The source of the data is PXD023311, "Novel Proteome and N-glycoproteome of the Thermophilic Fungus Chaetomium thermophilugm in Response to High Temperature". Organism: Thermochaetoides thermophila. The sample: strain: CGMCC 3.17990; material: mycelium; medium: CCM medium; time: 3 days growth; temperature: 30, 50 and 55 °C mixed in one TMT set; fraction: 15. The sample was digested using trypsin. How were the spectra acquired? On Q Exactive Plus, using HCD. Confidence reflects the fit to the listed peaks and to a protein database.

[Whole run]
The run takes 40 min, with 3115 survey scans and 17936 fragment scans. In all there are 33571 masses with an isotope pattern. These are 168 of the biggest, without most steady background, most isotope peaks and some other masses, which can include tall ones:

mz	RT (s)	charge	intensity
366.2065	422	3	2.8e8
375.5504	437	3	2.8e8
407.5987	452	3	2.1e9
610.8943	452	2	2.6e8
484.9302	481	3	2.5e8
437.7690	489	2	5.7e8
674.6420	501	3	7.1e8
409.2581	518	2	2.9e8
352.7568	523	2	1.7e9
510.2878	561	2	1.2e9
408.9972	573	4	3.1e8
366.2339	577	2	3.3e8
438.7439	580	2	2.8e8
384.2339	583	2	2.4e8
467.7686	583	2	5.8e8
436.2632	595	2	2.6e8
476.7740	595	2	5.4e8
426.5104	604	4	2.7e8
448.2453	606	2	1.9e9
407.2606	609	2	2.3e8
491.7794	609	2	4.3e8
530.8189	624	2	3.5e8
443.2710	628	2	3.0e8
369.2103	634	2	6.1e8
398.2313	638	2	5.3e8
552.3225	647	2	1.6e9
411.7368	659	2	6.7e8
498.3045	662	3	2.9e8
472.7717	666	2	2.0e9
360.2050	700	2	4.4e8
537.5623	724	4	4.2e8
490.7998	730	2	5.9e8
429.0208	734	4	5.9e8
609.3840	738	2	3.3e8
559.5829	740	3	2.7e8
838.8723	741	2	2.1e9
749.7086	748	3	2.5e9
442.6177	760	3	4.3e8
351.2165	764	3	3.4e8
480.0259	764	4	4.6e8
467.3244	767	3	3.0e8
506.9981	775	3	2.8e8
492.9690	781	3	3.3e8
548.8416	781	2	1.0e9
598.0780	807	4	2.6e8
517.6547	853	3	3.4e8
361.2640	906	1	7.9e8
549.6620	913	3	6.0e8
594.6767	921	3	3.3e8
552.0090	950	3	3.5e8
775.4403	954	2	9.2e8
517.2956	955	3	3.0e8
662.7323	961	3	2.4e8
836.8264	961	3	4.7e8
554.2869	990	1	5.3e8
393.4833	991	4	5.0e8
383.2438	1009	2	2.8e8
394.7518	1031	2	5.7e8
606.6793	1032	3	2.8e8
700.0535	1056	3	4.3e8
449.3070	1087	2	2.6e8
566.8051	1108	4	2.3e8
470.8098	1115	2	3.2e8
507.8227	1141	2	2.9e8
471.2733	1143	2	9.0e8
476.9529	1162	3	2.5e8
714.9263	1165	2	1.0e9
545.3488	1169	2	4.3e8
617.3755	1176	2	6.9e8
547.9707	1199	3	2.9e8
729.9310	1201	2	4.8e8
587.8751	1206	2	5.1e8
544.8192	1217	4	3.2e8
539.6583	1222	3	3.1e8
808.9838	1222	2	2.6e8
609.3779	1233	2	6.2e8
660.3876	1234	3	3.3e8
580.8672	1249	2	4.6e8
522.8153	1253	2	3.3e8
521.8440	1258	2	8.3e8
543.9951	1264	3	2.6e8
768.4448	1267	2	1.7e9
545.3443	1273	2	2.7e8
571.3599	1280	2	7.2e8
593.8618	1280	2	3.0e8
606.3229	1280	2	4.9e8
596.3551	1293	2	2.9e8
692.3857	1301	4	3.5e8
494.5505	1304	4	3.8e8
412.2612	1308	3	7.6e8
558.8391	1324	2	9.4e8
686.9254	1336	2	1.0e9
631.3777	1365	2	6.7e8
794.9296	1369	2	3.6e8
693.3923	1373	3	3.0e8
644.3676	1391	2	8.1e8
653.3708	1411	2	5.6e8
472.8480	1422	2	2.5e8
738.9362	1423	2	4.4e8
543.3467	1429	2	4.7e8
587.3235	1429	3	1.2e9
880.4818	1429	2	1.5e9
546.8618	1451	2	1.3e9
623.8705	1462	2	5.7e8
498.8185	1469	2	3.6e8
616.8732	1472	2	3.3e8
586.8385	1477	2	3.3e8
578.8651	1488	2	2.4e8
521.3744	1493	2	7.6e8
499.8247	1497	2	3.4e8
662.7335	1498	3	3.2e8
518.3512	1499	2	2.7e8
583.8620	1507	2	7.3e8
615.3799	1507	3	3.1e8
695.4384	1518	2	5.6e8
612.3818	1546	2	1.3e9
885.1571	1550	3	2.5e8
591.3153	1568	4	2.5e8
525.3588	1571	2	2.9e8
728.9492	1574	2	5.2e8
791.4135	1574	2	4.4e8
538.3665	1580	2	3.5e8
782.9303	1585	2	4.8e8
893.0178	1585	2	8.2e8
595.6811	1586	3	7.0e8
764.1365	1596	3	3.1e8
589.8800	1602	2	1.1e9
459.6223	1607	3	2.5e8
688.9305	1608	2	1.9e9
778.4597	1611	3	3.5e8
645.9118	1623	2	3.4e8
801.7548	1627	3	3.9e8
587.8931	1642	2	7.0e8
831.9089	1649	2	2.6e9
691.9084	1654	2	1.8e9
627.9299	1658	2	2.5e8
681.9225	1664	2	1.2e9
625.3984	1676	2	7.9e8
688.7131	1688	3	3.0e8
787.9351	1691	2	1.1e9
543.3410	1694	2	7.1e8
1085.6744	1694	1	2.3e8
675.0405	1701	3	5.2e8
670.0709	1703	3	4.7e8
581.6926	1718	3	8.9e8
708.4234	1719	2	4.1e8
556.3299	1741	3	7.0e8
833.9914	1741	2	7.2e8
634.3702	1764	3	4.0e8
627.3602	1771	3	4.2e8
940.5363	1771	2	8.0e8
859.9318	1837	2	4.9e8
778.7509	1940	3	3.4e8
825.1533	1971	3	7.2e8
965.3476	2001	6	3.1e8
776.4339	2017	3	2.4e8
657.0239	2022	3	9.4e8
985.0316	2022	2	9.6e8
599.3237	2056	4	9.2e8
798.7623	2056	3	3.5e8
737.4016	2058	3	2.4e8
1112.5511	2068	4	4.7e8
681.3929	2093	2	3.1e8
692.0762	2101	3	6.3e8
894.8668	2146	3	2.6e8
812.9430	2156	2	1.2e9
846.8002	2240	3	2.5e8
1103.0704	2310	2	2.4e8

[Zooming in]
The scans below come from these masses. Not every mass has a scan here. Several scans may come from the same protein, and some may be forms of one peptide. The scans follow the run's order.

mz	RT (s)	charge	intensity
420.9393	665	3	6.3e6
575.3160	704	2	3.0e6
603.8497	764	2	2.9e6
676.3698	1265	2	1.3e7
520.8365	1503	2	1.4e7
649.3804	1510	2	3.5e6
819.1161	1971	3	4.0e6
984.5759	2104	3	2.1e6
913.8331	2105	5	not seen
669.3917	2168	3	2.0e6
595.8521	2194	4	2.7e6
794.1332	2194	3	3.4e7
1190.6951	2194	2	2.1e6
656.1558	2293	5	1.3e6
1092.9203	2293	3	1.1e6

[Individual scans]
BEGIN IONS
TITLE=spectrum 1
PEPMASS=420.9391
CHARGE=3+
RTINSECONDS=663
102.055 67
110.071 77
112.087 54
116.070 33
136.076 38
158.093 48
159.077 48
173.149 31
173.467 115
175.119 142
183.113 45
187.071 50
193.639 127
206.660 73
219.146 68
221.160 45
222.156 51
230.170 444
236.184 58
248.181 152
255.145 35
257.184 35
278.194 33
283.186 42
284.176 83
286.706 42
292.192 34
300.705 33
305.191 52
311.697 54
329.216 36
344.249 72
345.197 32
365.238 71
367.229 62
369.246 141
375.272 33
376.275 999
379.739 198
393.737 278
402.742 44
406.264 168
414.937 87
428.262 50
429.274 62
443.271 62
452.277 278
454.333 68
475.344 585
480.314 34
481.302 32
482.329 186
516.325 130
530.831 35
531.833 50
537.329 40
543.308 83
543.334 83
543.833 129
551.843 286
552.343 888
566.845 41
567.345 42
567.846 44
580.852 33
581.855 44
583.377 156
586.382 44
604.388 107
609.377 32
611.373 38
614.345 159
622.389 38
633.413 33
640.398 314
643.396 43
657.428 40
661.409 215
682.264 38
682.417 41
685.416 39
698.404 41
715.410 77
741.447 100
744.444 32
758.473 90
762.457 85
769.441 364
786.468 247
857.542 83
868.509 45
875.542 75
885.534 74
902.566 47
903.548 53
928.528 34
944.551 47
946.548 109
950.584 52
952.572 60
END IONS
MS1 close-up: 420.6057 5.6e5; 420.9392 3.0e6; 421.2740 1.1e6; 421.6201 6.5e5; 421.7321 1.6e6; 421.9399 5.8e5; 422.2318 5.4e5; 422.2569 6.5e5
Rank 1: [TMT6plex]-RLTGEVK[TMT6plex]
Estimated confidence: almost certain, 99%
Fragment assignments: Imm-E at 102.06, Imm-R-17 at 112.09, TG internal at 159.08, GE internal at 187.07, b1(2+) at 193.64, intact tag at 230.17, b3-17(2+) at 292.19, b3(2+) at 300.71, b4(2+) at 329.22, y1 at 376.28, b5(2+) at 393.74, p-18(3+) at 414.94, b6(2+) at 443.27, y2 at 475.34, b2-17 at 482.33, b3-17 at 583.38, y3-18 at 586.38, y3 at 604.39, b4-17 at 640.40, y4-18 at 643.40, b4 at 657.43, y4 at 661.41, y5-18 at 744.44, a5 at 758.47, y5 at 762.46, b5-17 at 769.44, b5 at 786.47, a6 at 857.54, b6-17 at 868.51, y6 at 875.54, b6 at 885.53

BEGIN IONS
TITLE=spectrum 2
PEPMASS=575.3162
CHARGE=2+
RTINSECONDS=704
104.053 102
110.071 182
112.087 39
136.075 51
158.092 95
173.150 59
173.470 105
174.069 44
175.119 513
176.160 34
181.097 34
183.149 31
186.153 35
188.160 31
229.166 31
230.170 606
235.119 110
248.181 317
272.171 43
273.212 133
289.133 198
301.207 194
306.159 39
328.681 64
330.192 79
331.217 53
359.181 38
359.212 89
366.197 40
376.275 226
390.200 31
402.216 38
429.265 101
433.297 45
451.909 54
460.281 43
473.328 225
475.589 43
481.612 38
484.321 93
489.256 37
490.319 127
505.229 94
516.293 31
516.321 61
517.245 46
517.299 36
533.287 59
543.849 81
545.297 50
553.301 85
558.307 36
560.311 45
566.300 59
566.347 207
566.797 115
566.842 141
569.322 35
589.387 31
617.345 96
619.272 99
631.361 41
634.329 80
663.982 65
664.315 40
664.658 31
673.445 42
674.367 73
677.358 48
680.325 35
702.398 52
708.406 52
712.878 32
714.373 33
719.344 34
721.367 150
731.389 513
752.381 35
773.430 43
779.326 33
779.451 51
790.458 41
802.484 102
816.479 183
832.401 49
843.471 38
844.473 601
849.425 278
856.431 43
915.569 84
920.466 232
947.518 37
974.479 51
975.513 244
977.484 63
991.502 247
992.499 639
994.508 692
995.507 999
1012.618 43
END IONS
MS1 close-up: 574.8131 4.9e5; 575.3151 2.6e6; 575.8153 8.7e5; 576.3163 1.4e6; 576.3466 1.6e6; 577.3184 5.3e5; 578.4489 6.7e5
Rank 1: [TMT6plex]-AQSTGGLMR
Estimated confidence: almost certain, 99%
Fragment assignments: Imm-M at 104.05, Imm-R-17 at 112.09, y1-17 at 158.09, y1 at 175.12, intact tag at 230.17, a1 at 273.21, y2-17 at 289.13, b1 at 301.21, y2 at 306.16, y3-17 at 402.22, b2 at 429.27, b3 at 516.29, y5 at 533.29, p-17(2+) at 566.80, b4 at 617.35, y6 at 634.33, b5 at 674.37, y7 at 721.37, b6 at 731.39, a7 at 816.48, y8-17 at 832.40, b7 at 844.47, y8 at 849.43, a8 at 947.52, b8 at 975.51

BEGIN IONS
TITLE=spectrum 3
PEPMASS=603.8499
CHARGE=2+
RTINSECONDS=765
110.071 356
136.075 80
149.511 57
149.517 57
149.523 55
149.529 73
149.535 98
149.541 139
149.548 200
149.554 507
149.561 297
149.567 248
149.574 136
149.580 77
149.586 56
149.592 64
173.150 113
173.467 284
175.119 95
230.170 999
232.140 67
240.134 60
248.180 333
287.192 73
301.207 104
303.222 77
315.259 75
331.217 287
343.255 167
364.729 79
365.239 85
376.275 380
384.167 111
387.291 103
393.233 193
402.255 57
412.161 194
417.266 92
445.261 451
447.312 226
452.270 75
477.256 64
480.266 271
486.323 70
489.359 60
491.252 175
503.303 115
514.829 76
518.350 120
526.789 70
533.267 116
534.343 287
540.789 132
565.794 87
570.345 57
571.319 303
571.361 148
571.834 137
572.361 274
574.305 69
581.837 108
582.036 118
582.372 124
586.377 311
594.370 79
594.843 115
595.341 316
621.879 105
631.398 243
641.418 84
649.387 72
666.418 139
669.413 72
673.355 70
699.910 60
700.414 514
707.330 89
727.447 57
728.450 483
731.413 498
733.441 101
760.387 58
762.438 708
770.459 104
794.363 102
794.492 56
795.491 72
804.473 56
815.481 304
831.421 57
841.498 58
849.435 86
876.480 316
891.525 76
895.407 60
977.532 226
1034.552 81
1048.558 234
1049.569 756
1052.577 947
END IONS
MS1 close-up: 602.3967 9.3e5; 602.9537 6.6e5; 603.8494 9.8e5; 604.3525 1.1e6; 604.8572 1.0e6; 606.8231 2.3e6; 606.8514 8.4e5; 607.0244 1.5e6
Rank 1: [TMT6plex]-TNPMSAK[TMT6plex]
Estimated confidence: almost certain, 98%
Fragment assignments: intact tag at 230.17, a1 at 303.22, b1 at 331.22, y1 at 376.28, a2 at 417.27, b2 at 445.26, y2 at 447.31, y3 at 534.34, p-18(2+) at 594.84, p-17(2+) at 595.34, b4 at 673.36, b5 at 760.39, y5 at 762.44, b6 at 831.42, y6 at 876.48

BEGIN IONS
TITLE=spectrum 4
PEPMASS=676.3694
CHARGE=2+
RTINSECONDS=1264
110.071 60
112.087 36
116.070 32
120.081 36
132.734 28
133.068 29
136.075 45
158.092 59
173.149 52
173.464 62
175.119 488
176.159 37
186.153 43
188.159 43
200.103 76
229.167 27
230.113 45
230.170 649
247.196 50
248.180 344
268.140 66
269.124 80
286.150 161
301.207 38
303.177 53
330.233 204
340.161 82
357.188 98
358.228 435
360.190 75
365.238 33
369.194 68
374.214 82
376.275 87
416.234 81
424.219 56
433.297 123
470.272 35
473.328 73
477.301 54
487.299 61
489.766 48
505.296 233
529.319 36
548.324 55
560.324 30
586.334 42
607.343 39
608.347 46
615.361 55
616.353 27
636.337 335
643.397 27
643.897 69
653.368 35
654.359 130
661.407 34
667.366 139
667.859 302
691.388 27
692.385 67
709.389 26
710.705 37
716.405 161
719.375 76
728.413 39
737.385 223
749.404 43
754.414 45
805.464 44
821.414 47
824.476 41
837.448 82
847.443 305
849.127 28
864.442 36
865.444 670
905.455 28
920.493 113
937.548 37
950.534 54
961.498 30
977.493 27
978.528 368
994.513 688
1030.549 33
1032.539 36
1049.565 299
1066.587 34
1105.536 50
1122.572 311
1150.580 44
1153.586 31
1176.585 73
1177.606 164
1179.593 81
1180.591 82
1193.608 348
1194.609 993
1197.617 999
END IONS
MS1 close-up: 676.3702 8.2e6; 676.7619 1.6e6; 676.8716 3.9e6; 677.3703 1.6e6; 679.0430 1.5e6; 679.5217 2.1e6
Rank 1: [TMT6plex]-QFMTQLAQR
Estimated confidence: almost certain, 99%
Fragment assignments: Imm-R-17 at 112.09, Imm-F at 120.08, y1-17 at 158.09, y1 at 175.12, AQ internal at 200.10, TQ internal at 230.11, intact tag at 230.17, y2-17 at 286.15, y2 at 303.18, a1 at 330.23, y3-17 at 357.19, b1 at 358.23, y3 at 374.21, y4-17 at 470.27, a2 at 477.30, y4 at 487.30, b2 at 505.30, a3 at 608.35, y5 at 615.36, b3 at 636.34, p-18(2+) at 667.37, p-17(2+) at 667.86, a4 at 709.39, y6 at 716.41, b4-18 at 719.38, b4 at 737.39, a5 at 837.45, y7 at 847.44, b5 at 865.44, a6 at 950.53, b6-17 at 961.50, y8-17 at 977.49, b6 at 978.53, y8 at 994.51, b7-17 at 1032.54, b7 at 1049.57

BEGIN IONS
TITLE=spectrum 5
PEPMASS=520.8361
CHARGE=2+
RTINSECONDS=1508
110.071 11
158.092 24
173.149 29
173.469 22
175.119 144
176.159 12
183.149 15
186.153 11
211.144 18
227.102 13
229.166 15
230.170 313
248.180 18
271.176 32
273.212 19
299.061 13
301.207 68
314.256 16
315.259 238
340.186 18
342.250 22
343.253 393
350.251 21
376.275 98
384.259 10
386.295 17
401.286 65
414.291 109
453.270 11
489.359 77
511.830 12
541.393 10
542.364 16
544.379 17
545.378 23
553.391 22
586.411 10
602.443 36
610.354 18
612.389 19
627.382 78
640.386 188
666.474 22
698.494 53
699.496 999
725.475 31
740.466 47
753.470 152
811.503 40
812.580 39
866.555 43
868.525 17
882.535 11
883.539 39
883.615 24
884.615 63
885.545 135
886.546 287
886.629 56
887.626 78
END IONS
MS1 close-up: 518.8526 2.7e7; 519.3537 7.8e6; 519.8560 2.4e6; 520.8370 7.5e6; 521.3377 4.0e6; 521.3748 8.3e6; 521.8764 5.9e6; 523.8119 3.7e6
Rank 1: [TMT6plex]-ALPELLR
Estimated confidence: more likely than not, 80%
Other candidates: [TMT6plex]-AIPELLR (less likely, 20%)
The I/L forms fit the peaks equally well.
Fragment assignments, taking the likeliest candidate: y1-17 at 158.09, y1 at 175.12, intact tag at 230.17, y2-17 at 271.18, a1 at 273.21, b1 at 301.21, LPE internal at 340.19, y3-17 at 384.26, a2 at 386.30, y3 at 401.29, b2 at 414.29, LPEL internal at 453.27, p-18(2+) at 511.83, y5-17 at 610.35, a4 at 612.39, y5 at 627.38, b4 at 640.39, a5 at 725.48, y6 at 740.47, b5 at 753.47, b6 at 866.56

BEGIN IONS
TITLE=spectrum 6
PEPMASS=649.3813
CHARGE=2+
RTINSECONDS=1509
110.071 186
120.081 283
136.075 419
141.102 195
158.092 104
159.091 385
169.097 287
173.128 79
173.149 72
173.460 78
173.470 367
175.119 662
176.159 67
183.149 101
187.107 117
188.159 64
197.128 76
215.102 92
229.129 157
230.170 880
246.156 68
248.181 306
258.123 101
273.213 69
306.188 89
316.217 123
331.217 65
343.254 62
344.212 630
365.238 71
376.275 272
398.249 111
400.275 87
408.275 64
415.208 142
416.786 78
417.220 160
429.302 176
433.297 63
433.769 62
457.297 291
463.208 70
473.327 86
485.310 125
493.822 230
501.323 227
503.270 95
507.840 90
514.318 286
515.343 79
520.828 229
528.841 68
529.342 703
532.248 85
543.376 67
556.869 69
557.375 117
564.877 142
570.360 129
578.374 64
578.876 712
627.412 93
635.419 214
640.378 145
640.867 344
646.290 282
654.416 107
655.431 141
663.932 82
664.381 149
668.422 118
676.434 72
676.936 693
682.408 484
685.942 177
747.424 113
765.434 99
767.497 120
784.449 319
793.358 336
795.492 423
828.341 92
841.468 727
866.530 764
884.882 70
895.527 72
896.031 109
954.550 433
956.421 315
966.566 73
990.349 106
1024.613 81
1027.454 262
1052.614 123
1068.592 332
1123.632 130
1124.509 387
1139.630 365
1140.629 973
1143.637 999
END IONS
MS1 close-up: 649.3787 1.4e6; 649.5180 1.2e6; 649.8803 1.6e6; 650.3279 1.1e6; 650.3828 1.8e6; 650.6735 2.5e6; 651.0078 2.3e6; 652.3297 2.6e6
Rank 1: [TMT6plex]-NLGPAIAWAR
Estimated confidence: almost certain, 99%
Fragment assignments: y1-17 at 158.09, Imm-W at 159.09, y1 at 175.12, y2-17 at 229.13, intact tag at 230.17, y2 at 246.16, a1 at 316.22, b1 at 344.21, y3-17 at 415.21, a2 at 429.30, b2 at 457.30, y4 at 503.27, b3 at 514.32, p-18(2+) at 640.38, p-17(2+) at 640.87, a5 at 654.42, b5 at 682.41, a6 at 767.50, y7 at 784.45, b6 at 795.49, y8 at 841.47, b7 at 866.53, y9 at 954.55, a8 at 1024.61, b8 at 1052.61

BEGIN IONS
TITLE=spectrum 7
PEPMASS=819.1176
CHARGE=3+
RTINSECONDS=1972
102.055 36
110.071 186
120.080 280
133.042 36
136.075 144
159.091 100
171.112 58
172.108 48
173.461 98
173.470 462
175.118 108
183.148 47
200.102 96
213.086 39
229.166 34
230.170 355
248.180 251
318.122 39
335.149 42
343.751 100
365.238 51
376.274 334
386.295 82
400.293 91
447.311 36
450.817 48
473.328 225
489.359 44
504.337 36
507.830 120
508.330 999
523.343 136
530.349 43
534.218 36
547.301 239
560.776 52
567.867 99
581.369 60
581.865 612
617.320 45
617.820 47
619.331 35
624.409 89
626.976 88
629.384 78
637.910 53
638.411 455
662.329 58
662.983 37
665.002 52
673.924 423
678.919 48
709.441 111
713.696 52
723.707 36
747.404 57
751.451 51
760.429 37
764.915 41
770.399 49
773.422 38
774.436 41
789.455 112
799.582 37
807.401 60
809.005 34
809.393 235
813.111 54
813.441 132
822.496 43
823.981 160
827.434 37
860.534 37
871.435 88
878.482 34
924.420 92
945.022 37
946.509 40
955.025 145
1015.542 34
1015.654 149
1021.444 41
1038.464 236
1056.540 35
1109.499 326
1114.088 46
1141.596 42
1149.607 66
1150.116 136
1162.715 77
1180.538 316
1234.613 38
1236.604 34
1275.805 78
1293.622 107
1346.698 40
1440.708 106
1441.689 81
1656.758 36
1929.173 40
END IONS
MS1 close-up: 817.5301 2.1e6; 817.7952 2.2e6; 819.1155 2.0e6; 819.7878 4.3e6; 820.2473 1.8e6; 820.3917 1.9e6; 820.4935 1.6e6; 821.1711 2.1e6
Rank 1: [TMT6plex]-K[TMT6plex]VITDFLAANDFDLVC[Carbamidomethyl]R
Estimated confidence: almost certain, 99%
Fragment assignments: Imm-F at 120.08, Imm-C(cam) at 133.04, y1 at 175.12, intact tag at 230.17, y2-17 at 318.12, y2 at 335.15, b2(2+) at 343.75, b3(2+) at 400.29, b4(2+) at 450.82, b5(2+) at 508.33, y4 at 547.30, b6(2+) at 581.87, b7(2+) at 638.41, y5 at 662.33, b8(2+) at 673.92, b9(2+) at 709.44, b3 at 799.58, y6 at 809.39, p-18(3+) at 813.11, p-17(3+) at 813.44, b11(2+) at 823.98, y7 at 924.42, b13-17(2+) at 946.51, b13(2+) at 955.03, b5 at 1015.65, y8-17 at 1021.44, y8 at 1038.46, y9 at 1109.50, b6 at 1162.72, y10 at 1180.54, b7 at 1275.81, y11 at 1293.62, y14 at 1656.76

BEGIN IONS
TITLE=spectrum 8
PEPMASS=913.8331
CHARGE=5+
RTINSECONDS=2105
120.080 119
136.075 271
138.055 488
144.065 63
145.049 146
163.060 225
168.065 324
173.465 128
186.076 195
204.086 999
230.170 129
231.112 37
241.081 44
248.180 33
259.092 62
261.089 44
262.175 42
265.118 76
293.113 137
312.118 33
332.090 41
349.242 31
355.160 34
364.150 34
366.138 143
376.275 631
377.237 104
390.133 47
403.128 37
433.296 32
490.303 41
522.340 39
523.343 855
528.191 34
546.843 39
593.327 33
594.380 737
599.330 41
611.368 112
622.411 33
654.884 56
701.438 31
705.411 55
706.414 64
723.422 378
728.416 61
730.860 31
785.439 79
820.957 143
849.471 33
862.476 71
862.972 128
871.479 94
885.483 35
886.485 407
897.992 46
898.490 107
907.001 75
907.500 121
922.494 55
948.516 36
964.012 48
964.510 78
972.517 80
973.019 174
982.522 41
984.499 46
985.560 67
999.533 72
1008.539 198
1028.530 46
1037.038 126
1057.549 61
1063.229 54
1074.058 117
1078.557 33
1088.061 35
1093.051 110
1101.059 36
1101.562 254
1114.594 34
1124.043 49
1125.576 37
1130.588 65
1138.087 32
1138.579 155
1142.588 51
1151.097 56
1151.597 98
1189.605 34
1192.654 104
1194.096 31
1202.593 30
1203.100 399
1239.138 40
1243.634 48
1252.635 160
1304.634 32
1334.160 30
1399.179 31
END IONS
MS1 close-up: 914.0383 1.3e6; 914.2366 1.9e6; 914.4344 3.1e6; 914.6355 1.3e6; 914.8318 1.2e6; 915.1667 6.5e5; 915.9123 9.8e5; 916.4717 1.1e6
Rank 1: unassigned

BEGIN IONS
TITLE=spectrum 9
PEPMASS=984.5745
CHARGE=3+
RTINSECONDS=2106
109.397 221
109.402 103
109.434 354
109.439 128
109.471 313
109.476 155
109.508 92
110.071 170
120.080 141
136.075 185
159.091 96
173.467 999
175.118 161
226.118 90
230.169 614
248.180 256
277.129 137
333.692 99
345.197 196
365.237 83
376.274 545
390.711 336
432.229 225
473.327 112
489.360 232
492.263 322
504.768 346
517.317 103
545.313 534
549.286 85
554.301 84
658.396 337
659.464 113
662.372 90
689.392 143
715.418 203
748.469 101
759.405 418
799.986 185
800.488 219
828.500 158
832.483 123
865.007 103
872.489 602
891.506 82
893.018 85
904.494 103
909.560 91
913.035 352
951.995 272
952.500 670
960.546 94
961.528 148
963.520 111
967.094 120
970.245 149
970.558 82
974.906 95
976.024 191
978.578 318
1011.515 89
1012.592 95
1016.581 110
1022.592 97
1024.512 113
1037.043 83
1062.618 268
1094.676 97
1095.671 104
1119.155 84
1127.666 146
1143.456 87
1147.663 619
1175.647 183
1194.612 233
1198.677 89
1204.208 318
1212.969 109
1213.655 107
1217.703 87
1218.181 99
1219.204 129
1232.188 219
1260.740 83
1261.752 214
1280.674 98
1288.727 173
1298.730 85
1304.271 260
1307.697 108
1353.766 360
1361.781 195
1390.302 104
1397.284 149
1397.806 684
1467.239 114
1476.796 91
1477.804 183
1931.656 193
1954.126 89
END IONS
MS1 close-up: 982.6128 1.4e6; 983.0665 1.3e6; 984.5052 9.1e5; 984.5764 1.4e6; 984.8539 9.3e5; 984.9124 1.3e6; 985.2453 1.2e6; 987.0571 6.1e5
Rank 1: [TMT6plex]-DSLIGLTSLSLIRPEAFSYGILK[TMT6plex]
Estimated confidence: almost certain, 99%
Fragment assignments: Imm-F at 120.08, Imm-Y at 136.08, intact tag at 230.17, b1 at 345.20, y1 at 376.27, b2 at 432.23, y2 at 489.36, a3 at 517.32, b3 at 545.31, b4 at 658.40, y4 at 659.46, b5 at 715.42, b13(2+) at 799.99, b13(2+) isotope at 800.49, b6 at 828.50, y6 at 909.56, b15(2+) at 913.04, p-18(3+) at 978.58, b8 at 1016.58, y17(2+) at 1062.62, y18(2+) at 1119.16, y8 at 1127.67, y19(2+) at 1147.66, b20(2+) at 1175.65, b10-18 at 1198.68, y20(2+) at 1204.21, b21(2+) at 1232.19, b22(2+) at 1288.73, y22(2+) at 1304.27, y10 at 1353.77

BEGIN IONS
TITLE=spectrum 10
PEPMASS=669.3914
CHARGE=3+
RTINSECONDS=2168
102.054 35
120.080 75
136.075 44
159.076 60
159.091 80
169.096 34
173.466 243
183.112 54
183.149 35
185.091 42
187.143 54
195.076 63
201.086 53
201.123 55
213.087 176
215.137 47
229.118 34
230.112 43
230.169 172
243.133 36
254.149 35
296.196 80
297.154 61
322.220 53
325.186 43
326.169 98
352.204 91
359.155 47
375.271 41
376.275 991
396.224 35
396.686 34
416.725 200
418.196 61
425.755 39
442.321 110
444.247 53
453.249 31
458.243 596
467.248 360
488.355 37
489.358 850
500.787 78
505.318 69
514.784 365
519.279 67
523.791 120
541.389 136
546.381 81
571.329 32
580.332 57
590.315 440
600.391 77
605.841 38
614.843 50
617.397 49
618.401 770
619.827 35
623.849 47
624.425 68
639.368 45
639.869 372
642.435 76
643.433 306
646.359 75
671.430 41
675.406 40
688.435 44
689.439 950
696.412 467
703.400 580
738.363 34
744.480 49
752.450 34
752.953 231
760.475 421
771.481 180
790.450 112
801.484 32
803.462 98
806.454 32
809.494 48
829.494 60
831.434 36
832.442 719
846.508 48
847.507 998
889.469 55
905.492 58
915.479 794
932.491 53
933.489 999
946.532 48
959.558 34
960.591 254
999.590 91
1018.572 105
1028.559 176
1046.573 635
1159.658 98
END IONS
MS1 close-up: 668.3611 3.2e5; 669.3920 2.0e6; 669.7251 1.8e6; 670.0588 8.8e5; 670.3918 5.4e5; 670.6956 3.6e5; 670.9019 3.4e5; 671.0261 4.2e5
Rank 1: [TMT6plex]-MGTALETLISAAEIK[TMT6plex]
Estimated confidence: almost certain, 99%
Fragment assignments: Imm-E at 102.05, GT internal at 159.08, IS-18 internal at 183.11, TL-28 internal at 187.14, AE internal at 201.09, IS internal at 201.12, TL internal at 215.14, GTA internal at 230.11, intact tag at 230.17, LE internal at 243.13, SAAE internal at 359.16, y1 at 376.28, y2 at 489.36, b3 at 519.28, b4 at 590.32, y3-18 at 600.39, y3 at 618.40, y4-18 at 671.43, a5 at 675.41, y4 at 689.44, b5 at 703.40, y5 at 760.48, y6-18 at 829.49, b6 at 832.44, y6 at 847.51, a7 at 905.49, b7-18 at 915.48, b7 at 933.49, y7 at 960.59, a8 at 1018.57, b8-18 at 1028.56, b8 at 1046.57, b9 at 1159.66

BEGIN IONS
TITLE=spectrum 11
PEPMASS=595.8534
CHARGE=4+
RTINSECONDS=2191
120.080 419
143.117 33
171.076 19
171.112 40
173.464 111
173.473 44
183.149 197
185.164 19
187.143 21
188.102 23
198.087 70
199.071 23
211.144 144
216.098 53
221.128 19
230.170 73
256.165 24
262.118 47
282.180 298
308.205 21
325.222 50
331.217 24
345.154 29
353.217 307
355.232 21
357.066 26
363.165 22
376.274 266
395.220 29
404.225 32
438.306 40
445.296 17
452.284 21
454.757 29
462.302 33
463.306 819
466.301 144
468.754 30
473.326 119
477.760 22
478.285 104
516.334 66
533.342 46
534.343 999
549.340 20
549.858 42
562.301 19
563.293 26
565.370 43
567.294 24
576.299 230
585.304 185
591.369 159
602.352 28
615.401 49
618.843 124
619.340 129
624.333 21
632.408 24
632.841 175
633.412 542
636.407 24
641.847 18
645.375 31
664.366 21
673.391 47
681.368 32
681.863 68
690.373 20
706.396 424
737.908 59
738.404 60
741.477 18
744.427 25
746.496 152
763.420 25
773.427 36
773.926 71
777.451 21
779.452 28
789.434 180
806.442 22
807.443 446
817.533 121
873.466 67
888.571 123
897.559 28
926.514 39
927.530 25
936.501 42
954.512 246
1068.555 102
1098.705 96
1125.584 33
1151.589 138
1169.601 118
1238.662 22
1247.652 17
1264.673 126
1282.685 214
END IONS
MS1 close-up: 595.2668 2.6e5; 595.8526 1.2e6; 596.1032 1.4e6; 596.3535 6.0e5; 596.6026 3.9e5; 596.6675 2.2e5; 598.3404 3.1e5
Rank 1: [TMT6plex]-TFIDTFNTLPIAAIVASK[TMT6plex]
Estimated confidence: almost certain, 99%
Fragment assignments: Imm-F at 120.08, VA-28 internal at 143.12, VA internal at 171.11, LP-28 internal at 183.15, NT-28 internal at 188.10, NT-18 internal at 198.09, LP internal at 211.14, NT internal at 216.10, intact tag at 230.17, IAA internal at 256.17, FN internal at 262.12, PIA internal at 282.18, y4-18(2+) at 308.21, b1 at 331.22, TFN-18 internal at 345.15, PIAA internal at 353.22, AAIV internal at 355.23, TFN internal at 363.17, y1 at 376.27, y2-18 at 445.30, y2 at 463.31, PIAAI internal at 466.30, b2 at 478.29, y3-18 at 516.33, y3 at 534.34, y9(2+) at 549.86, PIAAIV internal at 565.37, b3 at 591.37, y4-18 at 615.40, y4 at 633.41, b4 at 706.40, y5 at 746.50, a5 at 779.45, b5-18 at 789.43, b5 at 807.44, y6 at 817.53, y7 at 888.57, a6 at 926.51, b6-18 at 936.50, b6 at 954.51, b7 at 1068.56, y9 at 1098.71, b8-18 at 1151.59, b8 at 1169.60, b9-18 at 1264.67, b9 at 1282.69

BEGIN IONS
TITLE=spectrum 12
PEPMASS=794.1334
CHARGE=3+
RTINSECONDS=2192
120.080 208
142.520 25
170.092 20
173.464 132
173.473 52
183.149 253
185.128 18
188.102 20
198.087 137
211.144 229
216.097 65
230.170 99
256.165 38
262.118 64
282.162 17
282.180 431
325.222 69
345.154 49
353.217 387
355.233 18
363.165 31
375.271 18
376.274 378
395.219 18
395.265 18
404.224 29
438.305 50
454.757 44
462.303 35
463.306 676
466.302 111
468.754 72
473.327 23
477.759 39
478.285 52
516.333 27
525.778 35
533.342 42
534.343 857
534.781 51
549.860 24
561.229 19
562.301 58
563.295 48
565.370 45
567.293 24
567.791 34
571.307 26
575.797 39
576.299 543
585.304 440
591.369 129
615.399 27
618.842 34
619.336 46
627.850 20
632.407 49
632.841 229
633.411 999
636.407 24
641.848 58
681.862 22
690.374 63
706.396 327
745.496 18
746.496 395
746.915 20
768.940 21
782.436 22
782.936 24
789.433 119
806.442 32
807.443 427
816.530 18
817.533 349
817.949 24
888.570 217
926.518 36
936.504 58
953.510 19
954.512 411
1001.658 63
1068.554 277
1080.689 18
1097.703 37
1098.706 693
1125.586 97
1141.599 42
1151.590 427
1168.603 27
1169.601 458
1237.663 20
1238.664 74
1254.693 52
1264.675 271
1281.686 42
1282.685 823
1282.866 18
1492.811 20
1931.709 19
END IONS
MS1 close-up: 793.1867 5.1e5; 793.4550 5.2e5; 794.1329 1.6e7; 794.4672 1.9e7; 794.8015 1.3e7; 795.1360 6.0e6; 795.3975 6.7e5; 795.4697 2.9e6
Same neutral mass as scan 11, in a different charge state and at about the same time. Shared peaks include scan 11's y2, y3, y4, y5, y6, y7, y9 and y9(2+).
Rank 1: [TMT6plex]-TFIDTFNTLPIAAIVASK[TMT6plex]
Estimated confidence: almost certain, 99%
Fragment assignments: Imm-F at 120.08, LP-28 internal at 183.15, IA internal at 185.13, NT-28 internal at 188.10, NT-18 internal at 198.09, LP internal at 211.14, NT internal at 216.10, intact tag at 230.17, IAA internal at 256.17, FN internal at 262.12, PIA internal at 282.18, TFN-18 internal at 345.15, PIAA internal at 353.22, AAIV internal at 355.23, TFN internal at 363.17, y1 at 376.27, LPIA internal at 395.27, y2 at 463.31, PIAAI internal at 466.30, b2 at 478.29, y3-18 at 516.33, y3 at 534.34, y9(2+) at 549.86, PIAAIV internal at 565.37, b3 at 591.37, y4-18 at 615.40, y4 at 633.41, b4 at 706.40, y5 at 746.50, b5-18 at 789.43, b5 at 807.44, y6 at 817.53, y7 at 888.57, a6 at 926.52, b6-18 at 936.50, b6 at 954.51, y8 at 1001.66, b7 at 1068.55, y9-18 at 1080.69, y9 at 1098.71, b8-18 at 1151.59, b8 at 1169.60, a9 at 1254.69, b9-18 at 1264.68, b9 at 1282.69, b11 at 1492.81

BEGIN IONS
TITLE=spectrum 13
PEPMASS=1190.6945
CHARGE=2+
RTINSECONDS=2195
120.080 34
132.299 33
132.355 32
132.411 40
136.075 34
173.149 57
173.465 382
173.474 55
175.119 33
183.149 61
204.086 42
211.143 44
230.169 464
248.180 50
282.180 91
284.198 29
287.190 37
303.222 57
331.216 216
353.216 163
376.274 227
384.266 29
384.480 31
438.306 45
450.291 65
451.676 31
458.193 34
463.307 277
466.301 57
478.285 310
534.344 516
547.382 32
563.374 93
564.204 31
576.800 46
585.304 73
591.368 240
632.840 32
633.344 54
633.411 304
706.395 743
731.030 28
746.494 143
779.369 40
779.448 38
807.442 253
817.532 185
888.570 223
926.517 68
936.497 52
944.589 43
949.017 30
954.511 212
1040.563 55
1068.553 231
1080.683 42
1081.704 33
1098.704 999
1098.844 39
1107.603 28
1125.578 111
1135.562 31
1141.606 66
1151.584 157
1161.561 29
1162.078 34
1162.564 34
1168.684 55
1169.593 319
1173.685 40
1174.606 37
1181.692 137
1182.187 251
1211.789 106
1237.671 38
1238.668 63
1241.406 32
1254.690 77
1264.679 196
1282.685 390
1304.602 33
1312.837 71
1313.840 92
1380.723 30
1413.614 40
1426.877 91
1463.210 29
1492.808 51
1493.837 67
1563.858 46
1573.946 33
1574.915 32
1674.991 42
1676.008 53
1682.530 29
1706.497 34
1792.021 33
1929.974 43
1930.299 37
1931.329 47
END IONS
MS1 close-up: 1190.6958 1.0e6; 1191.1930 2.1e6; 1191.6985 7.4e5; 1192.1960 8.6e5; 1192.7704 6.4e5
Same neutral mass as scan 12, at another charge and at about the same time. Shared peaks include scan 12's y1, y2, y3, y4, y5, y6, y7 and y9.
Rank 1: [TMT6plex]-TFIDTFNTLPIAAIVASK[TMT6plex]
Estimated confidence: almost certain, 99%
Fragment assignments: Imm-F at 120.08, LP-28 internal at 183.15, LP internal at 211.14, intact tag at 230.17, PIA internal at 282.18, AIV internal at 284.20, a1 at 303.22, b1 at 331.22, PIAA internal at 353.22, y1 at 376.27, a2 at 450.29, y2 at 463.31, PIAAI internal at 466.30, b2 at 478.29, y3 at 534.34, a3 at 563.37, b3 at 591.37, y4 at 633.41, b4 at 706.40, y5 at 746.49, a5 at 779.45, b5 at 807.44, y6 at 817.53, y7 at 888.57, a6 at 926.52, b6-18 at 936.50, b6 at 954.51, a7 at 1040.56, b7 at 1068.55, y9 at 1098.70, a8 at 1141.61, b8-18 at 1151.58, b8 at 1169.59, p-18(2+) at 1181.69, p-17(2+) at 1182.19, y10 at 1211.79, a9 at 1254.69, b9-18 at 1264.68, b9 at 1282.69, y11 at 1312.84, y11 isotope at 1313.84, y12 at 1426.88, b11 at 1492.81, b12 at 1563.86, y13 at 1573.95, y14 at 1674.99, y14 isotope at 1676.01

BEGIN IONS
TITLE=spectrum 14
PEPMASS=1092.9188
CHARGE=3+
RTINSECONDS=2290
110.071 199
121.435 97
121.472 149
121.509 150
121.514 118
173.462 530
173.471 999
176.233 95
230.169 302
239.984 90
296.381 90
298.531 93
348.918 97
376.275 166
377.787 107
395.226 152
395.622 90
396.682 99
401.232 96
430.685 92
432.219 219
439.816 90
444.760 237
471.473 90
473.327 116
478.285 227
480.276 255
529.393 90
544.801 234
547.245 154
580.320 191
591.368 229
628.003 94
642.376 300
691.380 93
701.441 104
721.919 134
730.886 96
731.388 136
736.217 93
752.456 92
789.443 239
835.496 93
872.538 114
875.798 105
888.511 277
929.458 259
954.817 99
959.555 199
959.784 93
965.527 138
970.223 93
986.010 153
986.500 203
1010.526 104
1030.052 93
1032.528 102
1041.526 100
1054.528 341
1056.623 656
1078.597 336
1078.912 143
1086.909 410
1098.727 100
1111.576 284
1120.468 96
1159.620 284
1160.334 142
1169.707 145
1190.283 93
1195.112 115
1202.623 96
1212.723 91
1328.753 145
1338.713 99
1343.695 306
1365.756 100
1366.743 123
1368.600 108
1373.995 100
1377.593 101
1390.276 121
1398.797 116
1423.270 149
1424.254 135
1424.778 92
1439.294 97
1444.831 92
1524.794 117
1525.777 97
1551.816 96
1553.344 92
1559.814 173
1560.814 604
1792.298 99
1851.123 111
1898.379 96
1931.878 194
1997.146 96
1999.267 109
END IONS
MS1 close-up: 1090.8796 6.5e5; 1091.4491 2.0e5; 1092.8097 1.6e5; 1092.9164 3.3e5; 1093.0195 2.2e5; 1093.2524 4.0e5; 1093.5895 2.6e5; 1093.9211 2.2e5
Rank 1: [TMT6plex]-GGGLQFVAEAVTASLSGLLQEK[TMT6plex]DDQER
Estimated confidence: highly likely, 90%
Fragment assignments: intact tag at 230.17, b3 at 401.23, y3 at 432.22, y4 at 547.25, b5 at 642.38, b6 at 789.44, b7 at 888.51, b8 at 959.56, p-18(3+) at 1086.91, b10 at 1159.62, y20(2+) at 1195.11, b23(2+) at 1365.76, b24(2+) at 1423.27, b26(2+) at 1551.82, y11 at 1559.81

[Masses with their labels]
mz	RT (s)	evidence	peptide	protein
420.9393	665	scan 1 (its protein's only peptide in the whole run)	[TMT6plex]-RLTGEVK[TMT6plex]	phosphoserine phosphatase (G0S137) (rests on one peptide)
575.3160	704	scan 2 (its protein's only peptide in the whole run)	[TMT6plex]-AQSTGGLMR	Transglutaminase-like domain-containing protein (G0S3Q2) (rests on one peptide)
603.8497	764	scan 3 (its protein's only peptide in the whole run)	[TMT6plex]-TNPMSAK[TMT6plex]	Uncharacterized protein (G0SE84) (rests on one peptide)
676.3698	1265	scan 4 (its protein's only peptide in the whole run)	[TMT6plex]-QFMTQLAQR	Putative pre-mRNA splicing factor (G0S0X2) (rests on one peptide)
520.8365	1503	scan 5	[TMT6plex]-ALPELLR (I or L uncertain)	Uncharacterized protein (G0S7Z8)
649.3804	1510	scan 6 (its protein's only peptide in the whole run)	[TMT6plex]-NLGPAIAWAR	GID complex catalytic subunit 2 (G0SHW4) (rests on one peptide)
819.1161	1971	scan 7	[TMT6plex]-K[TMT6plex]VITDFLAANDFDLVC[Carbamidomethyl]R	Serine/threonine-protein phosphatase (G0SDW6)
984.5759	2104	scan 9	[TMT6plex]-DSLIGLTSLSLIRPEAFSYGILK[TMT6plex]	AAA+ ATPase domain-containing protein (G0RZ07)
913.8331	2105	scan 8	unassigned	-
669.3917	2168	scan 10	[TMT6plex]-MGTALETLISAAEIK[TMT6plex]	AAA+ ATPase domain-containing protein (G0RZ07)
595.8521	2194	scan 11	[TMT6plex]-TFIDTFNTLPIAAIVASK[TMT6plex]	Serine/threonine-protein phosphatase (G0SDW6)
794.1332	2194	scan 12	[TMT6plex]-TFIDTFNTLPIAAIVASK[TMT6plex]	Serine/threonine-protein phosphatase (G0SDW6)
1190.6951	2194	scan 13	[TMT6plex]-TFIDTFNTLPIAAIVASK[TMT6plex]	Serine/threonine-protein phosphatase (G0SDW6)
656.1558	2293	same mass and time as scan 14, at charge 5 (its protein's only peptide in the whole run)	[TMT6plex]-GGGLQFVAEAVTASLSGLLQEK[TMT6plex]DDQER	Protein kinase domain-containing protein (G0SAN2) (rests on one peptide)
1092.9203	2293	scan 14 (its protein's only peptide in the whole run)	[TMT6plex]-GGGLQFVAEAVTASLSGLLQEK[TMT6plex]DDQER	Protein kinase domain-containing protein (G0SAN2) (rests on one peptide)

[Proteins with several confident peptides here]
- Scans 7, 11, 12 and 13: 2 peptides of Serine/threonine-protein phosphatase (CTHT_0053250, G0SDW6, Chaetomium thermophilum). These scans cover residues 344-361 and 423-439 of its 524 residues.
- Scans 9 and 10: 2 peptides of AAA+ ATPase domain-containing protein (CTHT_0001250, G0RZ07, Chaetomium thermophilum). These scans cover residues 498-512 and 801-823 of its 1127 residues.